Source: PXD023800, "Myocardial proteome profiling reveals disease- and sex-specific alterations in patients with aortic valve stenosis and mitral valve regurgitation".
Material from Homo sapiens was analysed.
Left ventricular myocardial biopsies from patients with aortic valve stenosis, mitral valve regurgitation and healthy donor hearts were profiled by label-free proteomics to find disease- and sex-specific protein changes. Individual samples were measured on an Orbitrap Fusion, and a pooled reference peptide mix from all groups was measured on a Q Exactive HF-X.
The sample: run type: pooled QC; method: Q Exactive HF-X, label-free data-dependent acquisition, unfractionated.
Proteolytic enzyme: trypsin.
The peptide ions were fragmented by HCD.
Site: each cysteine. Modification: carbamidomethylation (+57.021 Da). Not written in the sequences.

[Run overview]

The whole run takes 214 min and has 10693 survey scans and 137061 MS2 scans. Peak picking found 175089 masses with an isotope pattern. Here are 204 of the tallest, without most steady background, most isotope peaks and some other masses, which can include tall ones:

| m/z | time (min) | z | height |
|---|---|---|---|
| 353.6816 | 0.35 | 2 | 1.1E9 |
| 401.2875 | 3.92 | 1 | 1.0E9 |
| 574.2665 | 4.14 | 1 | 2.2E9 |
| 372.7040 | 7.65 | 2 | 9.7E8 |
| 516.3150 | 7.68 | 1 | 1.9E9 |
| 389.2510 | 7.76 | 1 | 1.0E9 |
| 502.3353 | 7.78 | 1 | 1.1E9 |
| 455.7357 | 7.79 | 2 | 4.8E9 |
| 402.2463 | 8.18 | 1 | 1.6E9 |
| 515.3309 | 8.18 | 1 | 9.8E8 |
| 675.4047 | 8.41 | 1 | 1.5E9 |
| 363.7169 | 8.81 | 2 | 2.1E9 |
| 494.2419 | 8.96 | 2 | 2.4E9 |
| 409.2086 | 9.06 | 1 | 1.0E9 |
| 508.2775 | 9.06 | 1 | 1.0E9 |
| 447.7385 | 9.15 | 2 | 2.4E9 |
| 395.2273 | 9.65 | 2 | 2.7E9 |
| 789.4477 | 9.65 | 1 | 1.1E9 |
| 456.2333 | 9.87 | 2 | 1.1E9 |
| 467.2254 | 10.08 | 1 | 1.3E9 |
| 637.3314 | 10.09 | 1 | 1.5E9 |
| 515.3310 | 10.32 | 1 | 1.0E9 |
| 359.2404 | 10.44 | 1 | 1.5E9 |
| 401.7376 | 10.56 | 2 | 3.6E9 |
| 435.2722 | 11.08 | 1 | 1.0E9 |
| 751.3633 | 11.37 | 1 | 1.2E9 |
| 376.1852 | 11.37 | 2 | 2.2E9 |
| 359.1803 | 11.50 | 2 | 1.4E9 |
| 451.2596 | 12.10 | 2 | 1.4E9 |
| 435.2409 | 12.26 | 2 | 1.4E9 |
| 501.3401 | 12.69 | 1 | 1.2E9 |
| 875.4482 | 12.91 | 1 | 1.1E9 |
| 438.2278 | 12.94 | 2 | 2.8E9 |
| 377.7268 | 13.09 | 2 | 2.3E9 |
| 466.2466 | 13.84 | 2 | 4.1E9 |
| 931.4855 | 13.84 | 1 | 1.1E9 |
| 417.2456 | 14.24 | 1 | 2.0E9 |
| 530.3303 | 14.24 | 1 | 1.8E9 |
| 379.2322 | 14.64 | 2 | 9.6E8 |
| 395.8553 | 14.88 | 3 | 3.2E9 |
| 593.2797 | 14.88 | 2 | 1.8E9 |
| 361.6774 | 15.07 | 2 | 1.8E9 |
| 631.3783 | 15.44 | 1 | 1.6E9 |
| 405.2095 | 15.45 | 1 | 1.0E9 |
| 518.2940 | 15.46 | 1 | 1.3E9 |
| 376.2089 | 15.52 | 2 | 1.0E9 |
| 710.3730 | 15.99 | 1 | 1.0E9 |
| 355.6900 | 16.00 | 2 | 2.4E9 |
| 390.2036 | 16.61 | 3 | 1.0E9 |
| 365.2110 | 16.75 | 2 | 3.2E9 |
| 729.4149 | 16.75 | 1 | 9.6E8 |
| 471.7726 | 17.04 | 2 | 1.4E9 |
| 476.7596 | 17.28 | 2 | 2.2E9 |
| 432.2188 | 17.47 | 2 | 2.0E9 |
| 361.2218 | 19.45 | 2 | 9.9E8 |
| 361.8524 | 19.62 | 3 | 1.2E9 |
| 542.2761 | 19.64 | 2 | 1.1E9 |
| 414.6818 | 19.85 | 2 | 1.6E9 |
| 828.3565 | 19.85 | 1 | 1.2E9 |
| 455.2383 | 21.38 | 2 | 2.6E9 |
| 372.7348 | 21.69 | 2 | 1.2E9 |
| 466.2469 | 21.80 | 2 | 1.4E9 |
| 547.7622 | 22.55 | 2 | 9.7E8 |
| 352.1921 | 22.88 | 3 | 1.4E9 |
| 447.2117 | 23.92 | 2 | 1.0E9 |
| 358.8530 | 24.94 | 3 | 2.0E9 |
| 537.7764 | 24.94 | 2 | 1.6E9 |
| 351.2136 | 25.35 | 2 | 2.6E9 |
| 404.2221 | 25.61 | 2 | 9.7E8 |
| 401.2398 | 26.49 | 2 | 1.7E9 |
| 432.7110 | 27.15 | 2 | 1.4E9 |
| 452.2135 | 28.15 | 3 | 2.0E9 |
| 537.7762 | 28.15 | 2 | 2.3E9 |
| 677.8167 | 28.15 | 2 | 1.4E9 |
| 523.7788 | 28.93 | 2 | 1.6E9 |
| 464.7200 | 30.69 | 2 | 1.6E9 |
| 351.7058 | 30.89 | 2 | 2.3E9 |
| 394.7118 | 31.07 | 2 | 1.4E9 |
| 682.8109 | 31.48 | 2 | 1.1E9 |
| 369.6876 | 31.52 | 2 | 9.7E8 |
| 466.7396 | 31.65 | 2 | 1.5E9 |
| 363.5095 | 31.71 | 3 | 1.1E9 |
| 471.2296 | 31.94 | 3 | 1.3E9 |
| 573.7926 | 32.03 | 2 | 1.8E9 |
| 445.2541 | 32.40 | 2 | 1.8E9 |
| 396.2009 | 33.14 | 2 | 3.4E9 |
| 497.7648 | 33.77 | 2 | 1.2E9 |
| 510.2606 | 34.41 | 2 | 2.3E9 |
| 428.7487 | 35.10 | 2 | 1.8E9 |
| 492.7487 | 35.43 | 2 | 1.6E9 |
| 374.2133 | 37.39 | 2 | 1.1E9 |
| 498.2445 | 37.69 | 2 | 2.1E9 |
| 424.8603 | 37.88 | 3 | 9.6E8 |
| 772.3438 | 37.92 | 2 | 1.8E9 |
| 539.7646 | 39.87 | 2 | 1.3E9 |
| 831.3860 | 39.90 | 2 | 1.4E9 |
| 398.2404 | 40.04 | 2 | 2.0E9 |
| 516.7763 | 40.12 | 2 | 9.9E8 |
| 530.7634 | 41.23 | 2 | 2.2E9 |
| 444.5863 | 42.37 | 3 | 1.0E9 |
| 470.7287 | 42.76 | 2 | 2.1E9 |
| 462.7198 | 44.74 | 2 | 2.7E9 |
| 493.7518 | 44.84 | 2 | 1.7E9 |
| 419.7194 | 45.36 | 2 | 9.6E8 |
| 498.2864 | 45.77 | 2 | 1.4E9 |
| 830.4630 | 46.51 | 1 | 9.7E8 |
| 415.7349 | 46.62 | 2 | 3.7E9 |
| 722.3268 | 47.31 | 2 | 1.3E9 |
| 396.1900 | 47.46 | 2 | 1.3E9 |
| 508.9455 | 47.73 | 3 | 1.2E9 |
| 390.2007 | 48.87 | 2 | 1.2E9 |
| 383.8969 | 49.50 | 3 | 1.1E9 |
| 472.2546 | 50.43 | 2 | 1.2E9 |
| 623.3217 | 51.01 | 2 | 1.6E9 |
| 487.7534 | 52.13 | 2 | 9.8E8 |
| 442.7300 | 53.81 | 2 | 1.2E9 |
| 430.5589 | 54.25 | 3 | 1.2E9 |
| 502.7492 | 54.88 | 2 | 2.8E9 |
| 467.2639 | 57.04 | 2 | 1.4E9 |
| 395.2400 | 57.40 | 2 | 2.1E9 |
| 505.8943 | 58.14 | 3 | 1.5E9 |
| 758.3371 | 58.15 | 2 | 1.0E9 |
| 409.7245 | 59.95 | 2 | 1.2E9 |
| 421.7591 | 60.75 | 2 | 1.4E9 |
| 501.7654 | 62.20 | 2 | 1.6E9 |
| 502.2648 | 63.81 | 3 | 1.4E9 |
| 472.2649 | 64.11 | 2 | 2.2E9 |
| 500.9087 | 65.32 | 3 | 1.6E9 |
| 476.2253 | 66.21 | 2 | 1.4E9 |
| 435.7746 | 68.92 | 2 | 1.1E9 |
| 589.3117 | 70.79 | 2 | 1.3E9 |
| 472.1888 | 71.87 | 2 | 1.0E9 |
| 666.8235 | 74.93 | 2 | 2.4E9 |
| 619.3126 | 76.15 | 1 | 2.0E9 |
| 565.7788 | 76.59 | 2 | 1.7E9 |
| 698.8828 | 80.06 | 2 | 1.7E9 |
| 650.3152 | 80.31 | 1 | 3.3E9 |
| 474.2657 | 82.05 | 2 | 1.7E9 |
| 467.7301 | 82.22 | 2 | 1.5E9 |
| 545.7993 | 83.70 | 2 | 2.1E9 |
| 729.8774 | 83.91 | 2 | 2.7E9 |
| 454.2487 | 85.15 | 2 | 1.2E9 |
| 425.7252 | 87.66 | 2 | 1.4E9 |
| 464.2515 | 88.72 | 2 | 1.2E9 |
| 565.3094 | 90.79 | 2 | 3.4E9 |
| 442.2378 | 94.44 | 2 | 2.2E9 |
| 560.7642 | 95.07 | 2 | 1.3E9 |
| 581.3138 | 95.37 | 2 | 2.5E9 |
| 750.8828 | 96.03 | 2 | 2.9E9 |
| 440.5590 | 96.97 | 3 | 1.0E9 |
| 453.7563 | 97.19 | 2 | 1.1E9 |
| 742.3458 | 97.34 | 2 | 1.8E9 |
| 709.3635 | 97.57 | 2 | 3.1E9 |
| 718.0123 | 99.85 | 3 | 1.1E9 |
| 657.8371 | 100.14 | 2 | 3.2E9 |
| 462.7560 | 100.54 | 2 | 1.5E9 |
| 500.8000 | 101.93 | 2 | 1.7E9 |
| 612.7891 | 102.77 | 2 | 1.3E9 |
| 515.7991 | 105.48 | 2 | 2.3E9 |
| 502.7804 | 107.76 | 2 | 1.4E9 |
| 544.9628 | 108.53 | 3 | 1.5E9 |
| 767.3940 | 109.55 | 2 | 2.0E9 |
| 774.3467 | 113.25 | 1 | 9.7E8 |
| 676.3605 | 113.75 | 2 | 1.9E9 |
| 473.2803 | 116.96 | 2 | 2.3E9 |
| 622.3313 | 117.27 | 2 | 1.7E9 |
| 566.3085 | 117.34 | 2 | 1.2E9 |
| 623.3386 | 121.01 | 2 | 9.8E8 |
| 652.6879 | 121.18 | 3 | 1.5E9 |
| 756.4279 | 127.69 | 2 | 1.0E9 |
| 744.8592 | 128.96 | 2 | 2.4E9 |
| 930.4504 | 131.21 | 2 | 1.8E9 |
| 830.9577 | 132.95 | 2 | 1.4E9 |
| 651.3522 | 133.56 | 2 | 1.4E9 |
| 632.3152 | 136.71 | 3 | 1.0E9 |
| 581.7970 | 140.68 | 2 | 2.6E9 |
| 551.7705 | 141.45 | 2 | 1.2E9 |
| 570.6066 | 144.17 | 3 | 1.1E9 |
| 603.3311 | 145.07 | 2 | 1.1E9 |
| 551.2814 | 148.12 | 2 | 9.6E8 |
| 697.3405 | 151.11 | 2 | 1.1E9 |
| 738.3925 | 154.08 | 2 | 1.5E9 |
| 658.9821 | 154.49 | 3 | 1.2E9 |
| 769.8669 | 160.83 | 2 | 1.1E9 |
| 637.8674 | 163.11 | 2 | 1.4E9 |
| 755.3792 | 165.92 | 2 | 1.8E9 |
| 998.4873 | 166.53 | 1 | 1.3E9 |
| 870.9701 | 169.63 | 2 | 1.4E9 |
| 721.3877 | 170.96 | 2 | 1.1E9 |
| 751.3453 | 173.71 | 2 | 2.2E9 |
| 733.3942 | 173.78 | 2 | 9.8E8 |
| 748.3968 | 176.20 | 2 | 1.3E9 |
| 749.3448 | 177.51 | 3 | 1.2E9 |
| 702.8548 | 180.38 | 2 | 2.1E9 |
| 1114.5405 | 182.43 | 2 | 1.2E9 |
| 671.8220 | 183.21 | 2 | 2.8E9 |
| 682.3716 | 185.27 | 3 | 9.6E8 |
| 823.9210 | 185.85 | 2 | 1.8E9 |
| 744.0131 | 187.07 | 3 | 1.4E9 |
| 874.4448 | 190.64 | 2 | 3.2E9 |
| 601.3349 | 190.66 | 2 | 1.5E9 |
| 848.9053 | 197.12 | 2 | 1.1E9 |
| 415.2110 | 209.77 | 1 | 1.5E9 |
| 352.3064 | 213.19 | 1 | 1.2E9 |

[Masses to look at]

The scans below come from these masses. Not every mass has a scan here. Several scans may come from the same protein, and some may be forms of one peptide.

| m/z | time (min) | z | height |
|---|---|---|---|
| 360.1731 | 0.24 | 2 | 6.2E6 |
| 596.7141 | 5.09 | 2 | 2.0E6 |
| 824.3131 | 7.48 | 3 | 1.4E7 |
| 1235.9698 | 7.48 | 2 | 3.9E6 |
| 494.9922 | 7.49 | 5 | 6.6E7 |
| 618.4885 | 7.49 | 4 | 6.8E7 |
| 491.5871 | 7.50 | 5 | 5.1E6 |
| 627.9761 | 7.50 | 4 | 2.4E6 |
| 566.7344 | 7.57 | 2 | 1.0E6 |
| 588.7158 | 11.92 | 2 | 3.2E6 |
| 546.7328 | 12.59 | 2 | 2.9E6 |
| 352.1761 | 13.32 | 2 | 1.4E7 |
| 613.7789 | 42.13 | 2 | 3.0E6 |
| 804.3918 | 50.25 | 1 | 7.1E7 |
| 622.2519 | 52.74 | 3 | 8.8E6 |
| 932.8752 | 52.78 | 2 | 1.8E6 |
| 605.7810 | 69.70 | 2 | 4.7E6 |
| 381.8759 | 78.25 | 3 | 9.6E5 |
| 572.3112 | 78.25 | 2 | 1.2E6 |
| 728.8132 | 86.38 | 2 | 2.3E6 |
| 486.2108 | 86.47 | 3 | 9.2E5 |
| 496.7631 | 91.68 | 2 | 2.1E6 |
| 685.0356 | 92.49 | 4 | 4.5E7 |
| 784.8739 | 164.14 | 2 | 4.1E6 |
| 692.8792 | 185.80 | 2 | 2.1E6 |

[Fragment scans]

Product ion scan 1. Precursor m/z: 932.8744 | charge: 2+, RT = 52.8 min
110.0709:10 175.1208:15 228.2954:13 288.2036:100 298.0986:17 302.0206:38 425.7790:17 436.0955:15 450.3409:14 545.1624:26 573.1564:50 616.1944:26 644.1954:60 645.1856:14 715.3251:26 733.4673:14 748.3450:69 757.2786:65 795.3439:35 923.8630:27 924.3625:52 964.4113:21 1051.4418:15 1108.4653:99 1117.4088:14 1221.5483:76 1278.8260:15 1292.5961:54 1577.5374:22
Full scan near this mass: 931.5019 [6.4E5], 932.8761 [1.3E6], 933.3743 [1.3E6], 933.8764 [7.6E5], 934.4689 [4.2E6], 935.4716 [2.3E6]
Proposed peptide: CDCHALGSTN[Deamidated]GQCDIR
Confidence: 0.99
Next best: n/a
Protein: Laminin subunit gamma-1 (LAMC1, P11047)
Annotation:
y1 175.1208
y2 288.2036
y6 748.3450
y8 964.4113
y9 1051.4418
y10 1108.4653
y11 1221.5483
y12 1292.5961
y13 2+ 715.3251
y14 2+ 795.3439
b3 436.0955
b4 573.1564
b5 644.1954
b6 757.2786
b10 1117.4088
b14 1577.5374
a4 545.1624
a5 616.1944
precursor-H2O 2+ 923.8630
precursor-NH3 2+ 924.3625
internal CH 298.0986
immonium H 110.0709

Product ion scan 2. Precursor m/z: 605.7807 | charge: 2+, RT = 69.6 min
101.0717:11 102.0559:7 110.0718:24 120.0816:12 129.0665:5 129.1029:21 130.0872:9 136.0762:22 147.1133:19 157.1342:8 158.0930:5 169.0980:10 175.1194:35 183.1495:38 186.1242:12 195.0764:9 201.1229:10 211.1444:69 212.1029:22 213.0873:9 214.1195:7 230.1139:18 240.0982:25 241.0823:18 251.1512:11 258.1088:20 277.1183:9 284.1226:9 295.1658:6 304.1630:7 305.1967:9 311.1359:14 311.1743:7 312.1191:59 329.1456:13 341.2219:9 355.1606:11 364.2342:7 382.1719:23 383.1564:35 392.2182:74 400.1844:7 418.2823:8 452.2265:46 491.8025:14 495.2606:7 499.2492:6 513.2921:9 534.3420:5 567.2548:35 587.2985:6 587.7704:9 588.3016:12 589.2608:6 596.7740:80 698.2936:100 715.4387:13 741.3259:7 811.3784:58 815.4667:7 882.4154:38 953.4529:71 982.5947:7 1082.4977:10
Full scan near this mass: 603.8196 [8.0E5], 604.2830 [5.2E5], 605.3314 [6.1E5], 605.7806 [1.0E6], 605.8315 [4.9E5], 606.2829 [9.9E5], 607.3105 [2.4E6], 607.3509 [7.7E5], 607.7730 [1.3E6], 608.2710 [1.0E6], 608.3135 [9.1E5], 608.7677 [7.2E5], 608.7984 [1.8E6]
Proposed peptide: QEAAIMDYNR
Confidence: 0.99
Next best: n/a
Protein: Laminin subunit gamma-1 (LAMC1, P11047)
Annotation:
y1 175.1194
y3 452.2265
y4 567.2548
y5 698.2936
y6 811.3784
y7 882.4154
y8 953.4529
y9 1082.4977
b2 258.1088
b3 329.1456
b4 400.1844
y1-NH3 158.0930
b2-H2O 240.0982
b2-NH3 241.0823
b3-H2O 311.1359
b3-NH3 312.1191
b4-H2O 382.1719
b4-NH3 383.1564
b5-H2O 495.2606
b7-H2O 741.3259
a1 101.0717
a2 230.1139
precursor-H2O 2+ 596.7740
immonium E 102.0559
immonium Y 136.0762

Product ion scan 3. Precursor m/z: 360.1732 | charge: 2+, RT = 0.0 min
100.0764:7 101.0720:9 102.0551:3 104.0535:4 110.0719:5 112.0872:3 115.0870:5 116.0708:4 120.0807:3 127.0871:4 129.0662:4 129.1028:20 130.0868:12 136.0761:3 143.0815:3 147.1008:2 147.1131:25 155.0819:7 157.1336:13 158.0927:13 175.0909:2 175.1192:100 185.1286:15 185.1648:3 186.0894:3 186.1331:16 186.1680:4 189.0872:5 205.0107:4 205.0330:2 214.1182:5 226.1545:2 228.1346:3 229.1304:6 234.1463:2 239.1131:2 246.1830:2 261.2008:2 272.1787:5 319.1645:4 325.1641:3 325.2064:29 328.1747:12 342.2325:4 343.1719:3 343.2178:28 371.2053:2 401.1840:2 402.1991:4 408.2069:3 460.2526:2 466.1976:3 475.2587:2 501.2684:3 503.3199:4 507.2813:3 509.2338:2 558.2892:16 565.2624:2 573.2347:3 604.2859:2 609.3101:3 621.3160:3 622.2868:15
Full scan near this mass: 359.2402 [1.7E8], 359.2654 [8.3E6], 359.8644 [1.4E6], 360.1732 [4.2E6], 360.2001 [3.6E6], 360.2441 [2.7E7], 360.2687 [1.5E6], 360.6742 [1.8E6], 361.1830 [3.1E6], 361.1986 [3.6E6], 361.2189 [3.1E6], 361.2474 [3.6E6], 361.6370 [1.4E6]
Proposed peptide: PGVM[Oxidation]GDK
Confidence: 0.99
Next best: n/a
Protein: Laminin subunit gamma-1 (LAMC1, P11047)
Annotation:
y1 147.1131
y3 319.1645
y4 466.1976
y5 565.2624
y6 622.2868
b2 155.0819
b4 401.1840
b6 573.2347
y1-H2O 129.1028
y1-NH3 130.0868
y4-CH4SO 402.1991
y5-CH4SO 501.2684
y6-CH4SO 558.2892
b6-CH4SO 509.2338
a2 127.0871
a3 226.1545
precursor-CH4SO 2+ 328.1747
immonium M 104.0535

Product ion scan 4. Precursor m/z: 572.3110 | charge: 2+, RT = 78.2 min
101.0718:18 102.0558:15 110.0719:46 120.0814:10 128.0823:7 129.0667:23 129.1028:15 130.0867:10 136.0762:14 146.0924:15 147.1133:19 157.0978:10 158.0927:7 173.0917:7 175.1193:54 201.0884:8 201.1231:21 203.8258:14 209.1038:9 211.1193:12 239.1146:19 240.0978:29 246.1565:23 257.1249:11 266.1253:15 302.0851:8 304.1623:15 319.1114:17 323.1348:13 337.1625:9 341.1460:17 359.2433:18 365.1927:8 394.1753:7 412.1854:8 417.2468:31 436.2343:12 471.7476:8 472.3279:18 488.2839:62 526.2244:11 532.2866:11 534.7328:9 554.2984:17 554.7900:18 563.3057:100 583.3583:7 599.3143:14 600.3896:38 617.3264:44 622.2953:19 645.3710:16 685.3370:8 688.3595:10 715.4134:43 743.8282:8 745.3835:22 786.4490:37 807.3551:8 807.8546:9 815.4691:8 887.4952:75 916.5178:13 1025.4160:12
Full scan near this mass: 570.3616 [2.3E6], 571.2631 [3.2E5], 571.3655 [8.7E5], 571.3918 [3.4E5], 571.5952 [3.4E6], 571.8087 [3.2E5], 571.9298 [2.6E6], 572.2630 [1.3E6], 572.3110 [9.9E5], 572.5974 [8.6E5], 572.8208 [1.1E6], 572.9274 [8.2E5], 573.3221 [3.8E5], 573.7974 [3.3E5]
Proposed peptide: QQTADQLLAR
Confidence: 0.99
Next best: n/a
Protein: Laminin subunit gamma-1 (LAMC1, P11047)
Annotation:
y1 175.1193
y2 246.1565
y3 359.2433
y4 472.3279
y5 600.3896
y6 715.4134
y7 786.4490
y8 887.4952
b2 257.1249
y1-NH3 158.0927
y5-NH3 583.3583
b2-H2O 239.1146
b2-NH3 240.0978
b3-NH3 341.1460
b4-NH3 412.1854
b5-H2O 526.2244
a1 101.0718
precursor-H2O 2+ 563.3057
internal TA 173.0917

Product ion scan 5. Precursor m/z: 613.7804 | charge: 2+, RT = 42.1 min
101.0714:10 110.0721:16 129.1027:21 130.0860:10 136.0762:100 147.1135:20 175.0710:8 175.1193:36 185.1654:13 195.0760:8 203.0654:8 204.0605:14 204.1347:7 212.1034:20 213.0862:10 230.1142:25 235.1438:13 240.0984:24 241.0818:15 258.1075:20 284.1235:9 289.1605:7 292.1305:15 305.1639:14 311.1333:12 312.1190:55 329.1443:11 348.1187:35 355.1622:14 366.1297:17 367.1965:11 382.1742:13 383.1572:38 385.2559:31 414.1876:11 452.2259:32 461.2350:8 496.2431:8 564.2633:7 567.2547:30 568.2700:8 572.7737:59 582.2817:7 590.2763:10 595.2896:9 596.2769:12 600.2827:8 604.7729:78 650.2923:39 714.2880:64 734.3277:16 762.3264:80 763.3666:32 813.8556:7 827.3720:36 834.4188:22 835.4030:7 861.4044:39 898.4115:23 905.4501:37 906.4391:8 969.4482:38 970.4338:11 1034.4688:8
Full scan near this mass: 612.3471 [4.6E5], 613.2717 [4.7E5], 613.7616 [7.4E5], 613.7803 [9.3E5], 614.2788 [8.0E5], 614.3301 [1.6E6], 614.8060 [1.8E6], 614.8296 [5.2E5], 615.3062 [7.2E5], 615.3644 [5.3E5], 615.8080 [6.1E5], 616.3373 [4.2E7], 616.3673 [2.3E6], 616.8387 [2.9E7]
Compared with scan 2, this peptide measures about 16.00 Da heavier. Shared peaks include that scan's b2, b3, y1, y3 and y4. Shifted by that mass: scan 2's y5 to 714.2880, y6 to 827.3720, y7 to 898.4115, y8 to 969.4482.
Proposed peptide: QEAAIM[Oxidation]DYNR
Confidence: 0.99
Next best: n/a
Protein: Laminin subunit gamma-1 (LAMC1, P11047)
Annotation:
y1 175.1193
y2 289.1605
y3 452.2259
y4 567.2547
y5 714.2880
y6 827.3720
y6 2+ 414.1876
y7 898.4115
y8 969.4482
b2 258.1075
b3 329.1443
y5-CH4SO 650.2923
y8-CH4SO 905.4501
b2-H2O 240.0984
b2-NH3 241.0818
b3-H2O 311.1333
b3-NH3 312.1190
b4-H2O 382.1742
b4-NH3 383.1572
b5-NH3 496.2431
a1 101.0714
a2 230.1142
precursor-H2O 2+ 604.7729
immonium Y 136.0762

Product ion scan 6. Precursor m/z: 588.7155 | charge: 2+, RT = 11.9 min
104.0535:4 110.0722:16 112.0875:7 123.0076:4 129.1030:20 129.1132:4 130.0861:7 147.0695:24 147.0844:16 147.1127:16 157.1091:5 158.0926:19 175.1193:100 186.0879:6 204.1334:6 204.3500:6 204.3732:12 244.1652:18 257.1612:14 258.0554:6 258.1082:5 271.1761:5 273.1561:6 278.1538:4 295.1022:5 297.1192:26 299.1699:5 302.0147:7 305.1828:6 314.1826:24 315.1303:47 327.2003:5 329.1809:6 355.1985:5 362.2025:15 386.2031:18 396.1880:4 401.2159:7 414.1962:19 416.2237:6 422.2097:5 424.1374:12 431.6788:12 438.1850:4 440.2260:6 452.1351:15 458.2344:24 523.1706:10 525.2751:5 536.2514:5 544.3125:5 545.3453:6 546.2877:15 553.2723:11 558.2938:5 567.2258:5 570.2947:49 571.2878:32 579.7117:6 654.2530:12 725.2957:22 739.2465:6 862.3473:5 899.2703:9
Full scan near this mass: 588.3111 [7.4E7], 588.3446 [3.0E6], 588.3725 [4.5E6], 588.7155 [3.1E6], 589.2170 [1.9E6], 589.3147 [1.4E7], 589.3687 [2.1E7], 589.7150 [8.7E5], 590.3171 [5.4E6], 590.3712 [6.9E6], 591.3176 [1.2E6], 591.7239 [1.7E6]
Proposed peptide: CN[Ammonia-loss]GHASECMK
Confidence: 0.75
Next best: n/a
Protein: Laminin subunit gamma-1 (LAMC1, P11047), if the peptide is right
Annotation:
y1 147.1127
y2 278.1538
y3 438.1850
y4 567.2258
y5 654.2530
y6 725.2957
y7 862.3473
y7 2+ 431.6788
b2 258.0554
b4 452.1351
b5 523.1706
b7 739.2465
b8 899.2703
y1-H2O 129.1030
y1-NH3 130.0861
a4 424.1374
precursor-H2O 2+ 579.7117
immonium M 104.0535
immonium H 110.0722

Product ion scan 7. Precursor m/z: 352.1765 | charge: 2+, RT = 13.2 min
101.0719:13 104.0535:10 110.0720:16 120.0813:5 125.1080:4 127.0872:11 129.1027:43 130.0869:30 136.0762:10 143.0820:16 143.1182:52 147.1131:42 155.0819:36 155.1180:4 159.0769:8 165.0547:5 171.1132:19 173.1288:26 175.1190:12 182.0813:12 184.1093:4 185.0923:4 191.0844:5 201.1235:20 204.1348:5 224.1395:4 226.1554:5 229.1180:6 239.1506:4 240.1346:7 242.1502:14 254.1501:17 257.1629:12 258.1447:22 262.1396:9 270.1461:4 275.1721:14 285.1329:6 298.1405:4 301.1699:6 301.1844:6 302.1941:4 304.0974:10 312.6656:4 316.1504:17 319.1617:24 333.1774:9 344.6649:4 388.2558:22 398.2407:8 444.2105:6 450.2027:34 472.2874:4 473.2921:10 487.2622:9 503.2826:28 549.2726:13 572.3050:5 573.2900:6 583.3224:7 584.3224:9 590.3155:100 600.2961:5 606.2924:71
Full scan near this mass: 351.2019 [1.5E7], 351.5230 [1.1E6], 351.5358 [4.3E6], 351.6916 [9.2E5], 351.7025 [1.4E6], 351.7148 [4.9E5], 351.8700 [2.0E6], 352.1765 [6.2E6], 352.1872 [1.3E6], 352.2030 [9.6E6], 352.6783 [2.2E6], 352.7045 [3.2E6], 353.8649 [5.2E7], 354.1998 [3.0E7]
Relative to scan 3, the neutral mass is about 15.99 Da lighter. Shared peaks include scan 3's b2, y1 and y3. Moved by the same mass: that scan's y4 to 450.2027, y5 to 549.2726, y6 to 606.2924.
Proposed peptide: PGVMGDK
Confidence: 0.99
Next best: n/a
Protein: Laminin subunit gamma-1 (LAMC1, P11047)
Annotation:
y1 147.1131
y2 262.1396
y3 319.1617
y4 450.2027
y5 549.2726
y6 606.2924
b2 155.0819
b3 254.1501
y1-H2O 129.1027
y1-NH3 130.0869
a2 127.0872
a3 226.1554
internal MGD 304.0974
immonium M 104.0535

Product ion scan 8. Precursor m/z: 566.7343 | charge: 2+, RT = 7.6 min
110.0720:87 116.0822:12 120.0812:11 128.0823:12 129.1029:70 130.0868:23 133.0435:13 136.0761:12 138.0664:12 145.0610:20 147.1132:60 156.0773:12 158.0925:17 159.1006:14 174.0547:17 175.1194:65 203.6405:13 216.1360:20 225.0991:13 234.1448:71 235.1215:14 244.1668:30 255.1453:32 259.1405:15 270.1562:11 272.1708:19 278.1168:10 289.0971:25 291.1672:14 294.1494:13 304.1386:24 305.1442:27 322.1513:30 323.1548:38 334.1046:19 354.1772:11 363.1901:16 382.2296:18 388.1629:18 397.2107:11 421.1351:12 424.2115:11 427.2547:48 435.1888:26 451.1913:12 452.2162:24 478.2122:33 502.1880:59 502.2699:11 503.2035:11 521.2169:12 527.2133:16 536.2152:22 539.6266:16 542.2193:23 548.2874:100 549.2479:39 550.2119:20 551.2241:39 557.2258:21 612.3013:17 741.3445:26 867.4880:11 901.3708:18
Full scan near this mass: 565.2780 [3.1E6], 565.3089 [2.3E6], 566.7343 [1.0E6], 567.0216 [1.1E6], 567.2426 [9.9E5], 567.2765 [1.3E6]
Proposed peptide: SGSCENTYSK
Confidence: 0.99
Next best: n/a
Protein: Laminin subunit gamma-1 (LAMC1, P11047)
Annotation:
y1 147.1132
y2 234.1448
y3 397.2107
y5 612.3013
y6 741.3445
y7 901.3708
y7 2+ 451.1913
b2 145.0610
y1-H2O 129.1029
y1-NH3 130.0868
y2-H2O 216.1360
immonium C(cam) 133.0435
immonium Y 136.0761

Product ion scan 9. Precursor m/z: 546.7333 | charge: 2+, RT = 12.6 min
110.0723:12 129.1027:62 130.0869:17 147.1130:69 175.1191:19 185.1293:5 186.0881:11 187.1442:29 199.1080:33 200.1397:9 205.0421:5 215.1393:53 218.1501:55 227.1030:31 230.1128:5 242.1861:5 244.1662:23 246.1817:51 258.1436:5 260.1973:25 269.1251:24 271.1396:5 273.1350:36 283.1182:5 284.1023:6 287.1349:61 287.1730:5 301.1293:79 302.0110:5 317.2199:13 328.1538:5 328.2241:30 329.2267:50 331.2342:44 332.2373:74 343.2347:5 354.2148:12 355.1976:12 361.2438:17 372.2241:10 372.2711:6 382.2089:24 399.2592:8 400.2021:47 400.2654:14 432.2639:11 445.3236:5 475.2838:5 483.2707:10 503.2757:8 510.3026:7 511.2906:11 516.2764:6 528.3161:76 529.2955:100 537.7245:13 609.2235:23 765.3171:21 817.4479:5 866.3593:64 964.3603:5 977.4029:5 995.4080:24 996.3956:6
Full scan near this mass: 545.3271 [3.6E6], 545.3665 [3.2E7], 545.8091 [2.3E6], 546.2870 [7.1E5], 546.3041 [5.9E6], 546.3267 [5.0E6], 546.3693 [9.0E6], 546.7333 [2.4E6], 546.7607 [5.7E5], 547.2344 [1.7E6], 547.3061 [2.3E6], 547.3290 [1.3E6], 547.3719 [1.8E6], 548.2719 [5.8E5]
Proposed peptide: PETGVCNCR
Confidence: 0.99
Next best: n/a
Protein: Laminin subunit gamma-1 (LAMC1, P11047)
Annotation:
y1 175.1191
y4 609.2235
y6 765.3171
y7 866.3593
y8 995.4080
b2 227.1030
b3 328.1538
y8-H2O 977.4029
a2 199.1080
precursor-H2O 2+ 537.7245

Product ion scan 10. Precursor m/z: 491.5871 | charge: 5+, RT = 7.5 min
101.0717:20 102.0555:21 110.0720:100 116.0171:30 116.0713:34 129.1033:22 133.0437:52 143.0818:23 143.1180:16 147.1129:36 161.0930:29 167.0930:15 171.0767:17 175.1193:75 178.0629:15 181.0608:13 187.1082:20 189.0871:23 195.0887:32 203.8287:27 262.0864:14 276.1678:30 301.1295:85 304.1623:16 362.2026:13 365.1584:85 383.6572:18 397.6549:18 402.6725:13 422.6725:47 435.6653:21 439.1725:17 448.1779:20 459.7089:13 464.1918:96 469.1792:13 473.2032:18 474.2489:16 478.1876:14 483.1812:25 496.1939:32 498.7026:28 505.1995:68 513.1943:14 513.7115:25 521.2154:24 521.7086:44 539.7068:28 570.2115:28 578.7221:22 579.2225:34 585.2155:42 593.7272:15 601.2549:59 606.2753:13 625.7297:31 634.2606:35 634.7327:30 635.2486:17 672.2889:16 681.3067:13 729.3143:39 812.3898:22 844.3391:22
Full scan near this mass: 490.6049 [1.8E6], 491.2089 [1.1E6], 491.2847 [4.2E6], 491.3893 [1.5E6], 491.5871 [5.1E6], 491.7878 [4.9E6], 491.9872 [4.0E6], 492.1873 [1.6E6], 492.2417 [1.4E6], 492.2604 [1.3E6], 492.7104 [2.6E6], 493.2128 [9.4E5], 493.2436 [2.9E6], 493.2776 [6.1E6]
Proposed peptide: STGHGGHCTNCQDN[Ammonia-loss]TDGAHCER
Confidence: 0.70
Next best: n/a
Protein: Laminin subunit gamma-1 (LAMC1, P11047), if the peptide is right
Annotation:
y1 175.1193
y2 304.1623
y3 464.1918
y4 601.2549
y4 2+ 301.1295
y5 672.2889
y6 729.3143
y6 2+ 365.1584
y7 844.3391
y7 2+ 422.6725
y9 2+ 521.7086
y10 2+ 579.2225
b2 189.0871
b8 2+ 397.6549
b9 2+ 448.1779
b10 2+ 505.1995
b11 2+ 585.2155
y9-NH3 2+ 513.1943
y10-H2O 2+ 570.2115
y11-NH3 2+ 634.7327
b2-H2O 171.0767
b9-H2O 2+ 439.1725
b10-H2O 2+ 496.1939
a2 161.0930
internal GH-CO 167.0930
internal GH 195.0887
internal CT 262.0864
immonium Q 101.0717
immonium E 102.0555
immonium H 110.0720
immonium C(cam) 133.0437

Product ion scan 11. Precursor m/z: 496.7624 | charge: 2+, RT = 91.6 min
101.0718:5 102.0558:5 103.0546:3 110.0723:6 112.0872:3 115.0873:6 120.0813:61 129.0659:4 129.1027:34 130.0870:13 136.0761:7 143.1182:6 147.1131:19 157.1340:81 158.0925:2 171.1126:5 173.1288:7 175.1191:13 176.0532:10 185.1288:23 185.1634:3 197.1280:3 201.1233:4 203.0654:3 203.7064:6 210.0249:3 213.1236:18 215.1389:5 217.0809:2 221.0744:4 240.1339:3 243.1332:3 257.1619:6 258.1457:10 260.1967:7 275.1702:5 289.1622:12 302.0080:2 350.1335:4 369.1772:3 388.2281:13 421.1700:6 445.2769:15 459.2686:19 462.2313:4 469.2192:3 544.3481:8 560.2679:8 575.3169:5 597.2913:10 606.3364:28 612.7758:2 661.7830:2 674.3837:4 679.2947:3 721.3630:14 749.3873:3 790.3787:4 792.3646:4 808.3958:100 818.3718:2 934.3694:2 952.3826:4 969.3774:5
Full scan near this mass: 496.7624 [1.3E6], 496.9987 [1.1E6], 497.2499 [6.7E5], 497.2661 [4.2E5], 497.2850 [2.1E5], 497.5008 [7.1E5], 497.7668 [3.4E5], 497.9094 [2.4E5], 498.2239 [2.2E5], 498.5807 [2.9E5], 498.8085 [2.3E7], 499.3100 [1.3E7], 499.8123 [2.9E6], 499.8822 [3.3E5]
Proposed peptide: AISDFAVGGR
Confidence: 0.99
Next best: n/a
Protein: Laminin subunit gamma-1 (LAMC1, P11047)
Annotation:
y1 175.1191
y3 289.1622
y4 388.2281
y5 459.2686
y6 606.3364
y7 721.3630
y8 808.3958
b2 185.1288
y1-NH3 158.0925
y8-H2O 790.3787
b4-H2O 369.1772
a2 157.1340
internal AV-CO 143.1182
internal AV 171.1126
internal IS-CO 173.1288
internal IS 201.1233
internal SD 203.0654
internal SDF 350.1335
internal SDFA 421.1700
immonium R-NH3 112.0872
immonium F 120.0813

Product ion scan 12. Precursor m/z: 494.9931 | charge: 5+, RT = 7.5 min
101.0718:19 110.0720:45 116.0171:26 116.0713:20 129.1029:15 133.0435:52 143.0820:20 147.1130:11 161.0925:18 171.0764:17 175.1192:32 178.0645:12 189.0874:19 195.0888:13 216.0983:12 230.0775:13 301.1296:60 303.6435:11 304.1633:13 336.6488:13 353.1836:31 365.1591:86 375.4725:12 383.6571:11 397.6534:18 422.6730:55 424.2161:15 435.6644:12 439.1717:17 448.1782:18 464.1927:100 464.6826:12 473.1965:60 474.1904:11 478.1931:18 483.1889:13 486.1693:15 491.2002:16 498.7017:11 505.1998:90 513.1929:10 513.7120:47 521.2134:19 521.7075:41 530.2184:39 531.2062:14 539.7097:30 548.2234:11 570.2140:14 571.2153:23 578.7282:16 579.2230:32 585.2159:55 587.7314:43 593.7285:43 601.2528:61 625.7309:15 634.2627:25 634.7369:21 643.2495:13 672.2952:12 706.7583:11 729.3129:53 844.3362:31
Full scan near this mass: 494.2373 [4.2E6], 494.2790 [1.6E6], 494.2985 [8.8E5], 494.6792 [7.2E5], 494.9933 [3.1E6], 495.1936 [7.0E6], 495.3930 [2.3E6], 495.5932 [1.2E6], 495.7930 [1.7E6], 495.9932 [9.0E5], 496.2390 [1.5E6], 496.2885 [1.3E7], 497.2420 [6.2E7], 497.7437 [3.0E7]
Proposed peptide: STGHGGHCTNCQDNTDGAHCER
Confidence: 0.99
Next best: n/a
Protein: Laminin subunit gamma-1 (LAMC1, P11047)
Annotation:
y1 175.1192
y2 304.1633
y3 464.1927
y4 601.2528
y4 2+ 301.1296
y5 672.2952
y5 2+ 336.6488
y6 729.3129
y6 2+ 365.1591
y7 844.3362
y7 2+ 422.6730
y8 2+ 473.1965
y9 2+ 530.2184
y10 2+ 587.7314
b2 189.0874
b8 2+ 397.6534
b9 2+ 448.1782
b10 2+ 505.1998
b11 2+ 585.2159
b13 2+ 706.7583
y8-NH3 2+ 464.6826
y9-H2O 2+ 521.2134
y9-NH3 2+ 521.7075
y10-H2O 2+ 578.7282
y10-NH3 2+ 579.2230
y11-NH3 2+ 643.2495
b2-H2O 171.0764
b9-H2O 2+ 439.1717
a2 161.0925
internal GH 195.0888
internal TN 216.0983
internal DN 230.0775
immonium Q 101.0718
immonium H 110.0720
immonium C(cam) 133.0435

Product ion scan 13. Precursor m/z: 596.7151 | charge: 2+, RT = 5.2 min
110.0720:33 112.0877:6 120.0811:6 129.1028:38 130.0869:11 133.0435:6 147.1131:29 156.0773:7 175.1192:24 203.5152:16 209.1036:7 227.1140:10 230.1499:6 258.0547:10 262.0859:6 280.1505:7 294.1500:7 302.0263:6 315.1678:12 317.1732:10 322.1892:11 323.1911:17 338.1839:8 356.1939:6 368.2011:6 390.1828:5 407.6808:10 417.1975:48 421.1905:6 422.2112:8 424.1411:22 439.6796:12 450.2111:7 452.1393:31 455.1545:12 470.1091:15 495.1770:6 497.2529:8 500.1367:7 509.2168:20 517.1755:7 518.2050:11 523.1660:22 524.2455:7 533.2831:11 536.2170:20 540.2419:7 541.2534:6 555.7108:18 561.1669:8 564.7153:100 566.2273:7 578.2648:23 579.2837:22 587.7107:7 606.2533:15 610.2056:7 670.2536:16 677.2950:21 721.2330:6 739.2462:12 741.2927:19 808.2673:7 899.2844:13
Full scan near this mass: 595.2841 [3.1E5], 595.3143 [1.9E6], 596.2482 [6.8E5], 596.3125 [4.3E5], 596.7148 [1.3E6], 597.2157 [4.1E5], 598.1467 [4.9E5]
Proposed peptide: CN[Ammonia-loss]GHASECM[Oxidation]K
Confidence: 0.75
Next best: n/a
Protein: Laminin subunit gamma-1 (LAMC1, P11047), if the peptide is right
Annotation:
y1 147.1131
y2 294.1500
y5 670.2536
y6 741.2927
y7 2+ 439.6796
b2 258.0547
b4 452.1393
b5 523.1660
b5 2+ 262.0859
b6 610.2056
b7 739.2462
b8 899.2844
y1-H2O 129.1028
y1-NH3 130.0869
y2-CH4SO 230.1499
y3-CH4SO 390.1828
y5-CH4SO 606.2533
y6-CH4SO 677.2950
y7-CH4SO 2+ 407.6808
b7-H2O 721.2330
a1 133.0435
a4 424.1411
a5 495.1770
precursor-CH4SO 2+ 564.7153
precursor-H2O 2+ 587.7107
immonium H 110.0720

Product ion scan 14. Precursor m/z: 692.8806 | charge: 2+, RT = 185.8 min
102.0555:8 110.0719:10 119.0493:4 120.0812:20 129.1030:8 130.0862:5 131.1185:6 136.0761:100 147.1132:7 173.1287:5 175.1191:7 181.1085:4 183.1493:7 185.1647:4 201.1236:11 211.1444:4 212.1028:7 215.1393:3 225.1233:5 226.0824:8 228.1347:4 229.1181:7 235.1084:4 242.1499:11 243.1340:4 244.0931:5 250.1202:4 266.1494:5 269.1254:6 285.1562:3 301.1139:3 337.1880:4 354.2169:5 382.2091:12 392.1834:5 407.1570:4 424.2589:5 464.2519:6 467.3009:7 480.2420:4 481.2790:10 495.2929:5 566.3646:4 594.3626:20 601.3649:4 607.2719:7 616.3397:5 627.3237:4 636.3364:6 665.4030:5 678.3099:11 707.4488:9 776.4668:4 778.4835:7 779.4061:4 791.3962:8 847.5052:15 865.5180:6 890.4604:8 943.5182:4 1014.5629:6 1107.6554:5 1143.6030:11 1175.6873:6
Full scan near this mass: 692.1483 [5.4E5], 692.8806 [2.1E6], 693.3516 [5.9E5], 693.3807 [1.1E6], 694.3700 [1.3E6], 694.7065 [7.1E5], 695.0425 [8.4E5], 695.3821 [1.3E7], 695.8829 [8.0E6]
Proposed peptide: LQEANDILNNLK
Confidence: 0.85
Next best: n/a
Protein: Laminin subunit gamma-1 (LAMC1, P11047)
Annotation:
y1 147.1132
y5 601.3649
y8 943.5182
y9 1014.5629
y10 1143.6030
y11 2+ 636.3364
b2 242.1499
y1-H2O 129.1030
y1-NH3 130.0862
y11-H2O 2+ 627.3237
b2-NH3 225.1233
immonium E 102.0555

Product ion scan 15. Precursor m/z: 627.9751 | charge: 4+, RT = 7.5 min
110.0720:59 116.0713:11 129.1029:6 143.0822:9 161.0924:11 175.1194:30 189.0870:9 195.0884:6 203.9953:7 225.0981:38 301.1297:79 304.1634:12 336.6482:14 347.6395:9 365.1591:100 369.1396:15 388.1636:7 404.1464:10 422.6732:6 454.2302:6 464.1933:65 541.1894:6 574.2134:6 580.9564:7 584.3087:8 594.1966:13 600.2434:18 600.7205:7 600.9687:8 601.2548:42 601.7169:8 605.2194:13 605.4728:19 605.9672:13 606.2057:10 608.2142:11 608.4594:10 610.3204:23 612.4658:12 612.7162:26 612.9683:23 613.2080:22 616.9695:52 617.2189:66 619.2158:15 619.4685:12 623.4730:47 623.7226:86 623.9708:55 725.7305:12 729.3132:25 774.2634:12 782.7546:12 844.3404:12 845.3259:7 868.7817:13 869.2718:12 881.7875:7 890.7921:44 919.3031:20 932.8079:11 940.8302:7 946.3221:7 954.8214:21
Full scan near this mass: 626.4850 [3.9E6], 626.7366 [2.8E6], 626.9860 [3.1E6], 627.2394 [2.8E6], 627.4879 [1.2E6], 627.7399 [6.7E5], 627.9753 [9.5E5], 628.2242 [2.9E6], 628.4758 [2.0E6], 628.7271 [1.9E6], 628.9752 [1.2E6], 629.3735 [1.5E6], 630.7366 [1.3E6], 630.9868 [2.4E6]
Proposed peptide: STGHGGHCTNCQDNTDGAHCER plus a calcium ion in place of two protons (+37.947 Da), site not determined
Confidence: 0.40
Next best: n/a
Protein: Laminin subunit gamma-1 (LAMC1, P11047), if the peptide is right
Annotation:
y1 175.1194
y2 304.1634
y3 464.1933
y4 601.2548
y4 2+ 301.1297
y5 2+ 336.6482
y6 729.3132
y6 2+ 365.1591
y7 844.3404
y7 2+ 422.6732
y20 4+ 580.9564
b2 189.0870
b13 2+ 725.7305
b14 2+ 782.7546
b16 2+ 890.7921
b16 3+ 594.1966
b17 2+ 919.3031
b17 3+ 613.2080
b18 2+ 954.8214
b16-H2O 2+ 881.7875
a2 161.0924
precursor-H2O 4+ 623.4730
precursor-NH3 4+ 623.7226
internal GH 195.0884
immonium H 110.0720
precursor-NH3 4+ iso1 623.9708

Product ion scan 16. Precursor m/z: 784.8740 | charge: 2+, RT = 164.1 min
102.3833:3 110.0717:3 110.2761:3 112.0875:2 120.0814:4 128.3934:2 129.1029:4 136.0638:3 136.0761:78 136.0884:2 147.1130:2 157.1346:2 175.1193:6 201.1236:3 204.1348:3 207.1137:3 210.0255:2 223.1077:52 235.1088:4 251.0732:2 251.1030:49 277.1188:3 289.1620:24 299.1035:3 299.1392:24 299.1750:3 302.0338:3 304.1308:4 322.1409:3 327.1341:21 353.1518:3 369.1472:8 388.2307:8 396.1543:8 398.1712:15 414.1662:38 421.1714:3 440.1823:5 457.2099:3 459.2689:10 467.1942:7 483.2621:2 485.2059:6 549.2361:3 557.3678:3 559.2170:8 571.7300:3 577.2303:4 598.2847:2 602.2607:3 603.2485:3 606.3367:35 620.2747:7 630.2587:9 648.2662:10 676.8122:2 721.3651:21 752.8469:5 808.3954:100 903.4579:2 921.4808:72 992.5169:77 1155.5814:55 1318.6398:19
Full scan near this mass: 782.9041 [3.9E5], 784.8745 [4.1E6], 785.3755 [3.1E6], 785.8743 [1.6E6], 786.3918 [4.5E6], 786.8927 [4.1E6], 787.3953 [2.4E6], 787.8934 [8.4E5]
Compared with scan 11, the neutral mass is about 576.22 Da heavier. Recurring here: that scan's y1, y3, y4, y5, y6, y7 and y8.
Proposed peptide: SYYYAISDFAVGGR
Confidence: 0.99
Next best: n/a
Protein: Laminin subunit gamma-1 (LAMC1, P11047)
Annotation:
y1 175.1193
y3 289.1620
y4 388.2307
y5 459.2689
y6 606.3367
y7 721.3651
y8 808.3954
y9 921.4808
y10 992.5169
y11 1155.5814
y12 1318.6398
b2 251.1030
b3 414.1662
b4 577.2303
b5 648.2662
b3-H2O 396.1543
b4-H2O 559.2170
b5-H2O 630.2587
a2 223.1077
a4 549.2361
a5 620.2747
internal IS 201.1236
internal YA-CO 207.1137
internal YA 235.1088
internal YY-CO 299.1392
internal YY 327.1341
internal YYA 398.1712
internal SDFA 421.1714
immonium R-NH3 112.0875
immonium F 120.0814
immonium Y 136.0761

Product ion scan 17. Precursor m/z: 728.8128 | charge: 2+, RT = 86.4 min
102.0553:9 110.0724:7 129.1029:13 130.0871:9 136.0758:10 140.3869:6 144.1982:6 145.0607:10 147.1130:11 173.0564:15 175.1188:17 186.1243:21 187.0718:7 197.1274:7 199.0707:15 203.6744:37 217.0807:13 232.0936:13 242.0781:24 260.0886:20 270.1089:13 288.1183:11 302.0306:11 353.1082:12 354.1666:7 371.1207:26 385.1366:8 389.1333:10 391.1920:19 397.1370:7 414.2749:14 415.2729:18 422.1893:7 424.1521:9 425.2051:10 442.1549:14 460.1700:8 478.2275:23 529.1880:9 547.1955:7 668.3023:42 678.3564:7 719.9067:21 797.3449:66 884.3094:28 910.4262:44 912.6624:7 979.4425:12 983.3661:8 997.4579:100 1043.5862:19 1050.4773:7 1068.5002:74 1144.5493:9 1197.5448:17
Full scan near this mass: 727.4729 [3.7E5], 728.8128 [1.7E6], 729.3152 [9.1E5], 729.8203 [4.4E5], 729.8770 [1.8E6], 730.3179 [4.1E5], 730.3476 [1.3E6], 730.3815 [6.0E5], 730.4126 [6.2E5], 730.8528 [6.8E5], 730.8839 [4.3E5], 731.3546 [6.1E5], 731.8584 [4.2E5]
Proposed peptide: DGSEASLEW[Trp->Kynurenin]SSER
Confidence: 0.90
Next best: n/a
Protein: Laminin subunit gamma-1 (LAMC1, P11047)
Annotation:
y1 175.1188
y3 391.1920
y4 478.2275
y5 668.3023
y6 797.3449
y7 910.4262
y8 997.4579
y9 1068.5002
y10 1197.5448
b2 173.0564
b3 260.0886
b4 389.1333
b5 460.1700
b6 547.1955
y8-H2O 979.4425
y9-H2O 1050.4773
b3-H2O 242.0781
b4-H2O 371.1207
b5-H2O 442.1549
b6-H2O 529.1880
a2 145.0607
a3 232.0936
internal SE-H2O 199.0707
internal SE 217.0807
internal SEA-H2O 270.1089
internal SEA 288.1183
immonium E 102.0553

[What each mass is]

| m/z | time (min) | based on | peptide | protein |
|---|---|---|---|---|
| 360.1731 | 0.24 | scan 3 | PGVM[Oxidation]GDK | LAMC1 |
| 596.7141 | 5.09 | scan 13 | CN[Ammonia-loss]GHASECM[Oxidation]K (uncertain) | LAMC1, if the peptide is right |
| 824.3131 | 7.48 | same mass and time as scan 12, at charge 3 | STGHGGHCTNCQDNTDGAHCER | LAMC1 |
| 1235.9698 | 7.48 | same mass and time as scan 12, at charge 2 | STGHGGHCTNCQDNTDGAHCER | LAMC1 |
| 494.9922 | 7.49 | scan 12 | STGHGGHCTNCQDNTDGAHCER | LAMC1 |
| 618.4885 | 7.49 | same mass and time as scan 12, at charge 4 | STGHGGHCTNCQDNTDGAHCER | LAMC1 |
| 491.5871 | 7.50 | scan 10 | STGHGGHCTNCQDN[Ammonia-loss]TDGAHCER (uncertain) | LAMC1, if the peptide is right |
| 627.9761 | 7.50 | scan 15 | STGHGGHCTNCQDNTDGAHCER and a calcium ion in place of two protons (+37.947 Da), position not fixed by the fragments (only a guess) | LAMC1, if the peptide is right |
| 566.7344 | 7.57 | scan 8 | SGSCENTYSK | LAMC1 |
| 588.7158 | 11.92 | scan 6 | CN[Ammonia-loss]GHASECMK (uncertain) | LAMC1, if the peptide is right |
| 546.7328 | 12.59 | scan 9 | PETGVCNCR | LAMC1 |
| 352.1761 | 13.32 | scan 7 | PGVMGDK | LAMC1 |
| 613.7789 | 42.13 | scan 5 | QEAAIM[Oxidation]DYNR | LAMC1 |
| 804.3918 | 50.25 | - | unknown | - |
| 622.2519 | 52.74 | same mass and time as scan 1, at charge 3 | CDCHALGSTN[Deamidated]GQCDIR | LAMC1 |
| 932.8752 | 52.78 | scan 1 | CDCHALGSTN[Deamidated]GQCDIR | LAMC1 |
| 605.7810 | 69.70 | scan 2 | QEAAIMDYNR | LAMC1 |
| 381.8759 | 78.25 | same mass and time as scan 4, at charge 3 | QQTADQLLAR | LAMC1 |
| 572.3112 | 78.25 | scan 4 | QQTADQLLAR | LAMC1 |
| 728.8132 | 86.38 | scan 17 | DGSEASLEW[Trp->Kynurenin]SSER | LAMC1 |
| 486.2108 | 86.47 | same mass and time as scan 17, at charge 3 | DGSEASLEW[Trp->Kynurenin]SSER | LAMC1 |
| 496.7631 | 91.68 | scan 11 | AISDFAVGGR | LAMC1 |
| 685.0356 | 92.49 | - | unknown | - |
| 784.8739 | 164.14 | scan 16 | SYYYAISDFAVGGR | LAMC1 |
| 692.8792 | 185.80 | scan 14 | LQEANDILNNLK | LAMC1 |

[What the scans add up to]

- Scans 1, 2, 3, 4, 5, 7, 8, 9, 11, 12, 14, 16 and 17: 11 peptides of Laminin subunit gamma-1 (LAMC1, P11047). These scans cover residues 179-188, 272-285, 360-381, 420-426, 532-544, 735-743, 935-950, 1332-1341, 1360-1371 and 1568-1577 of its 1609 residues. Scans 6, 10, 13 and 15 may belong here too.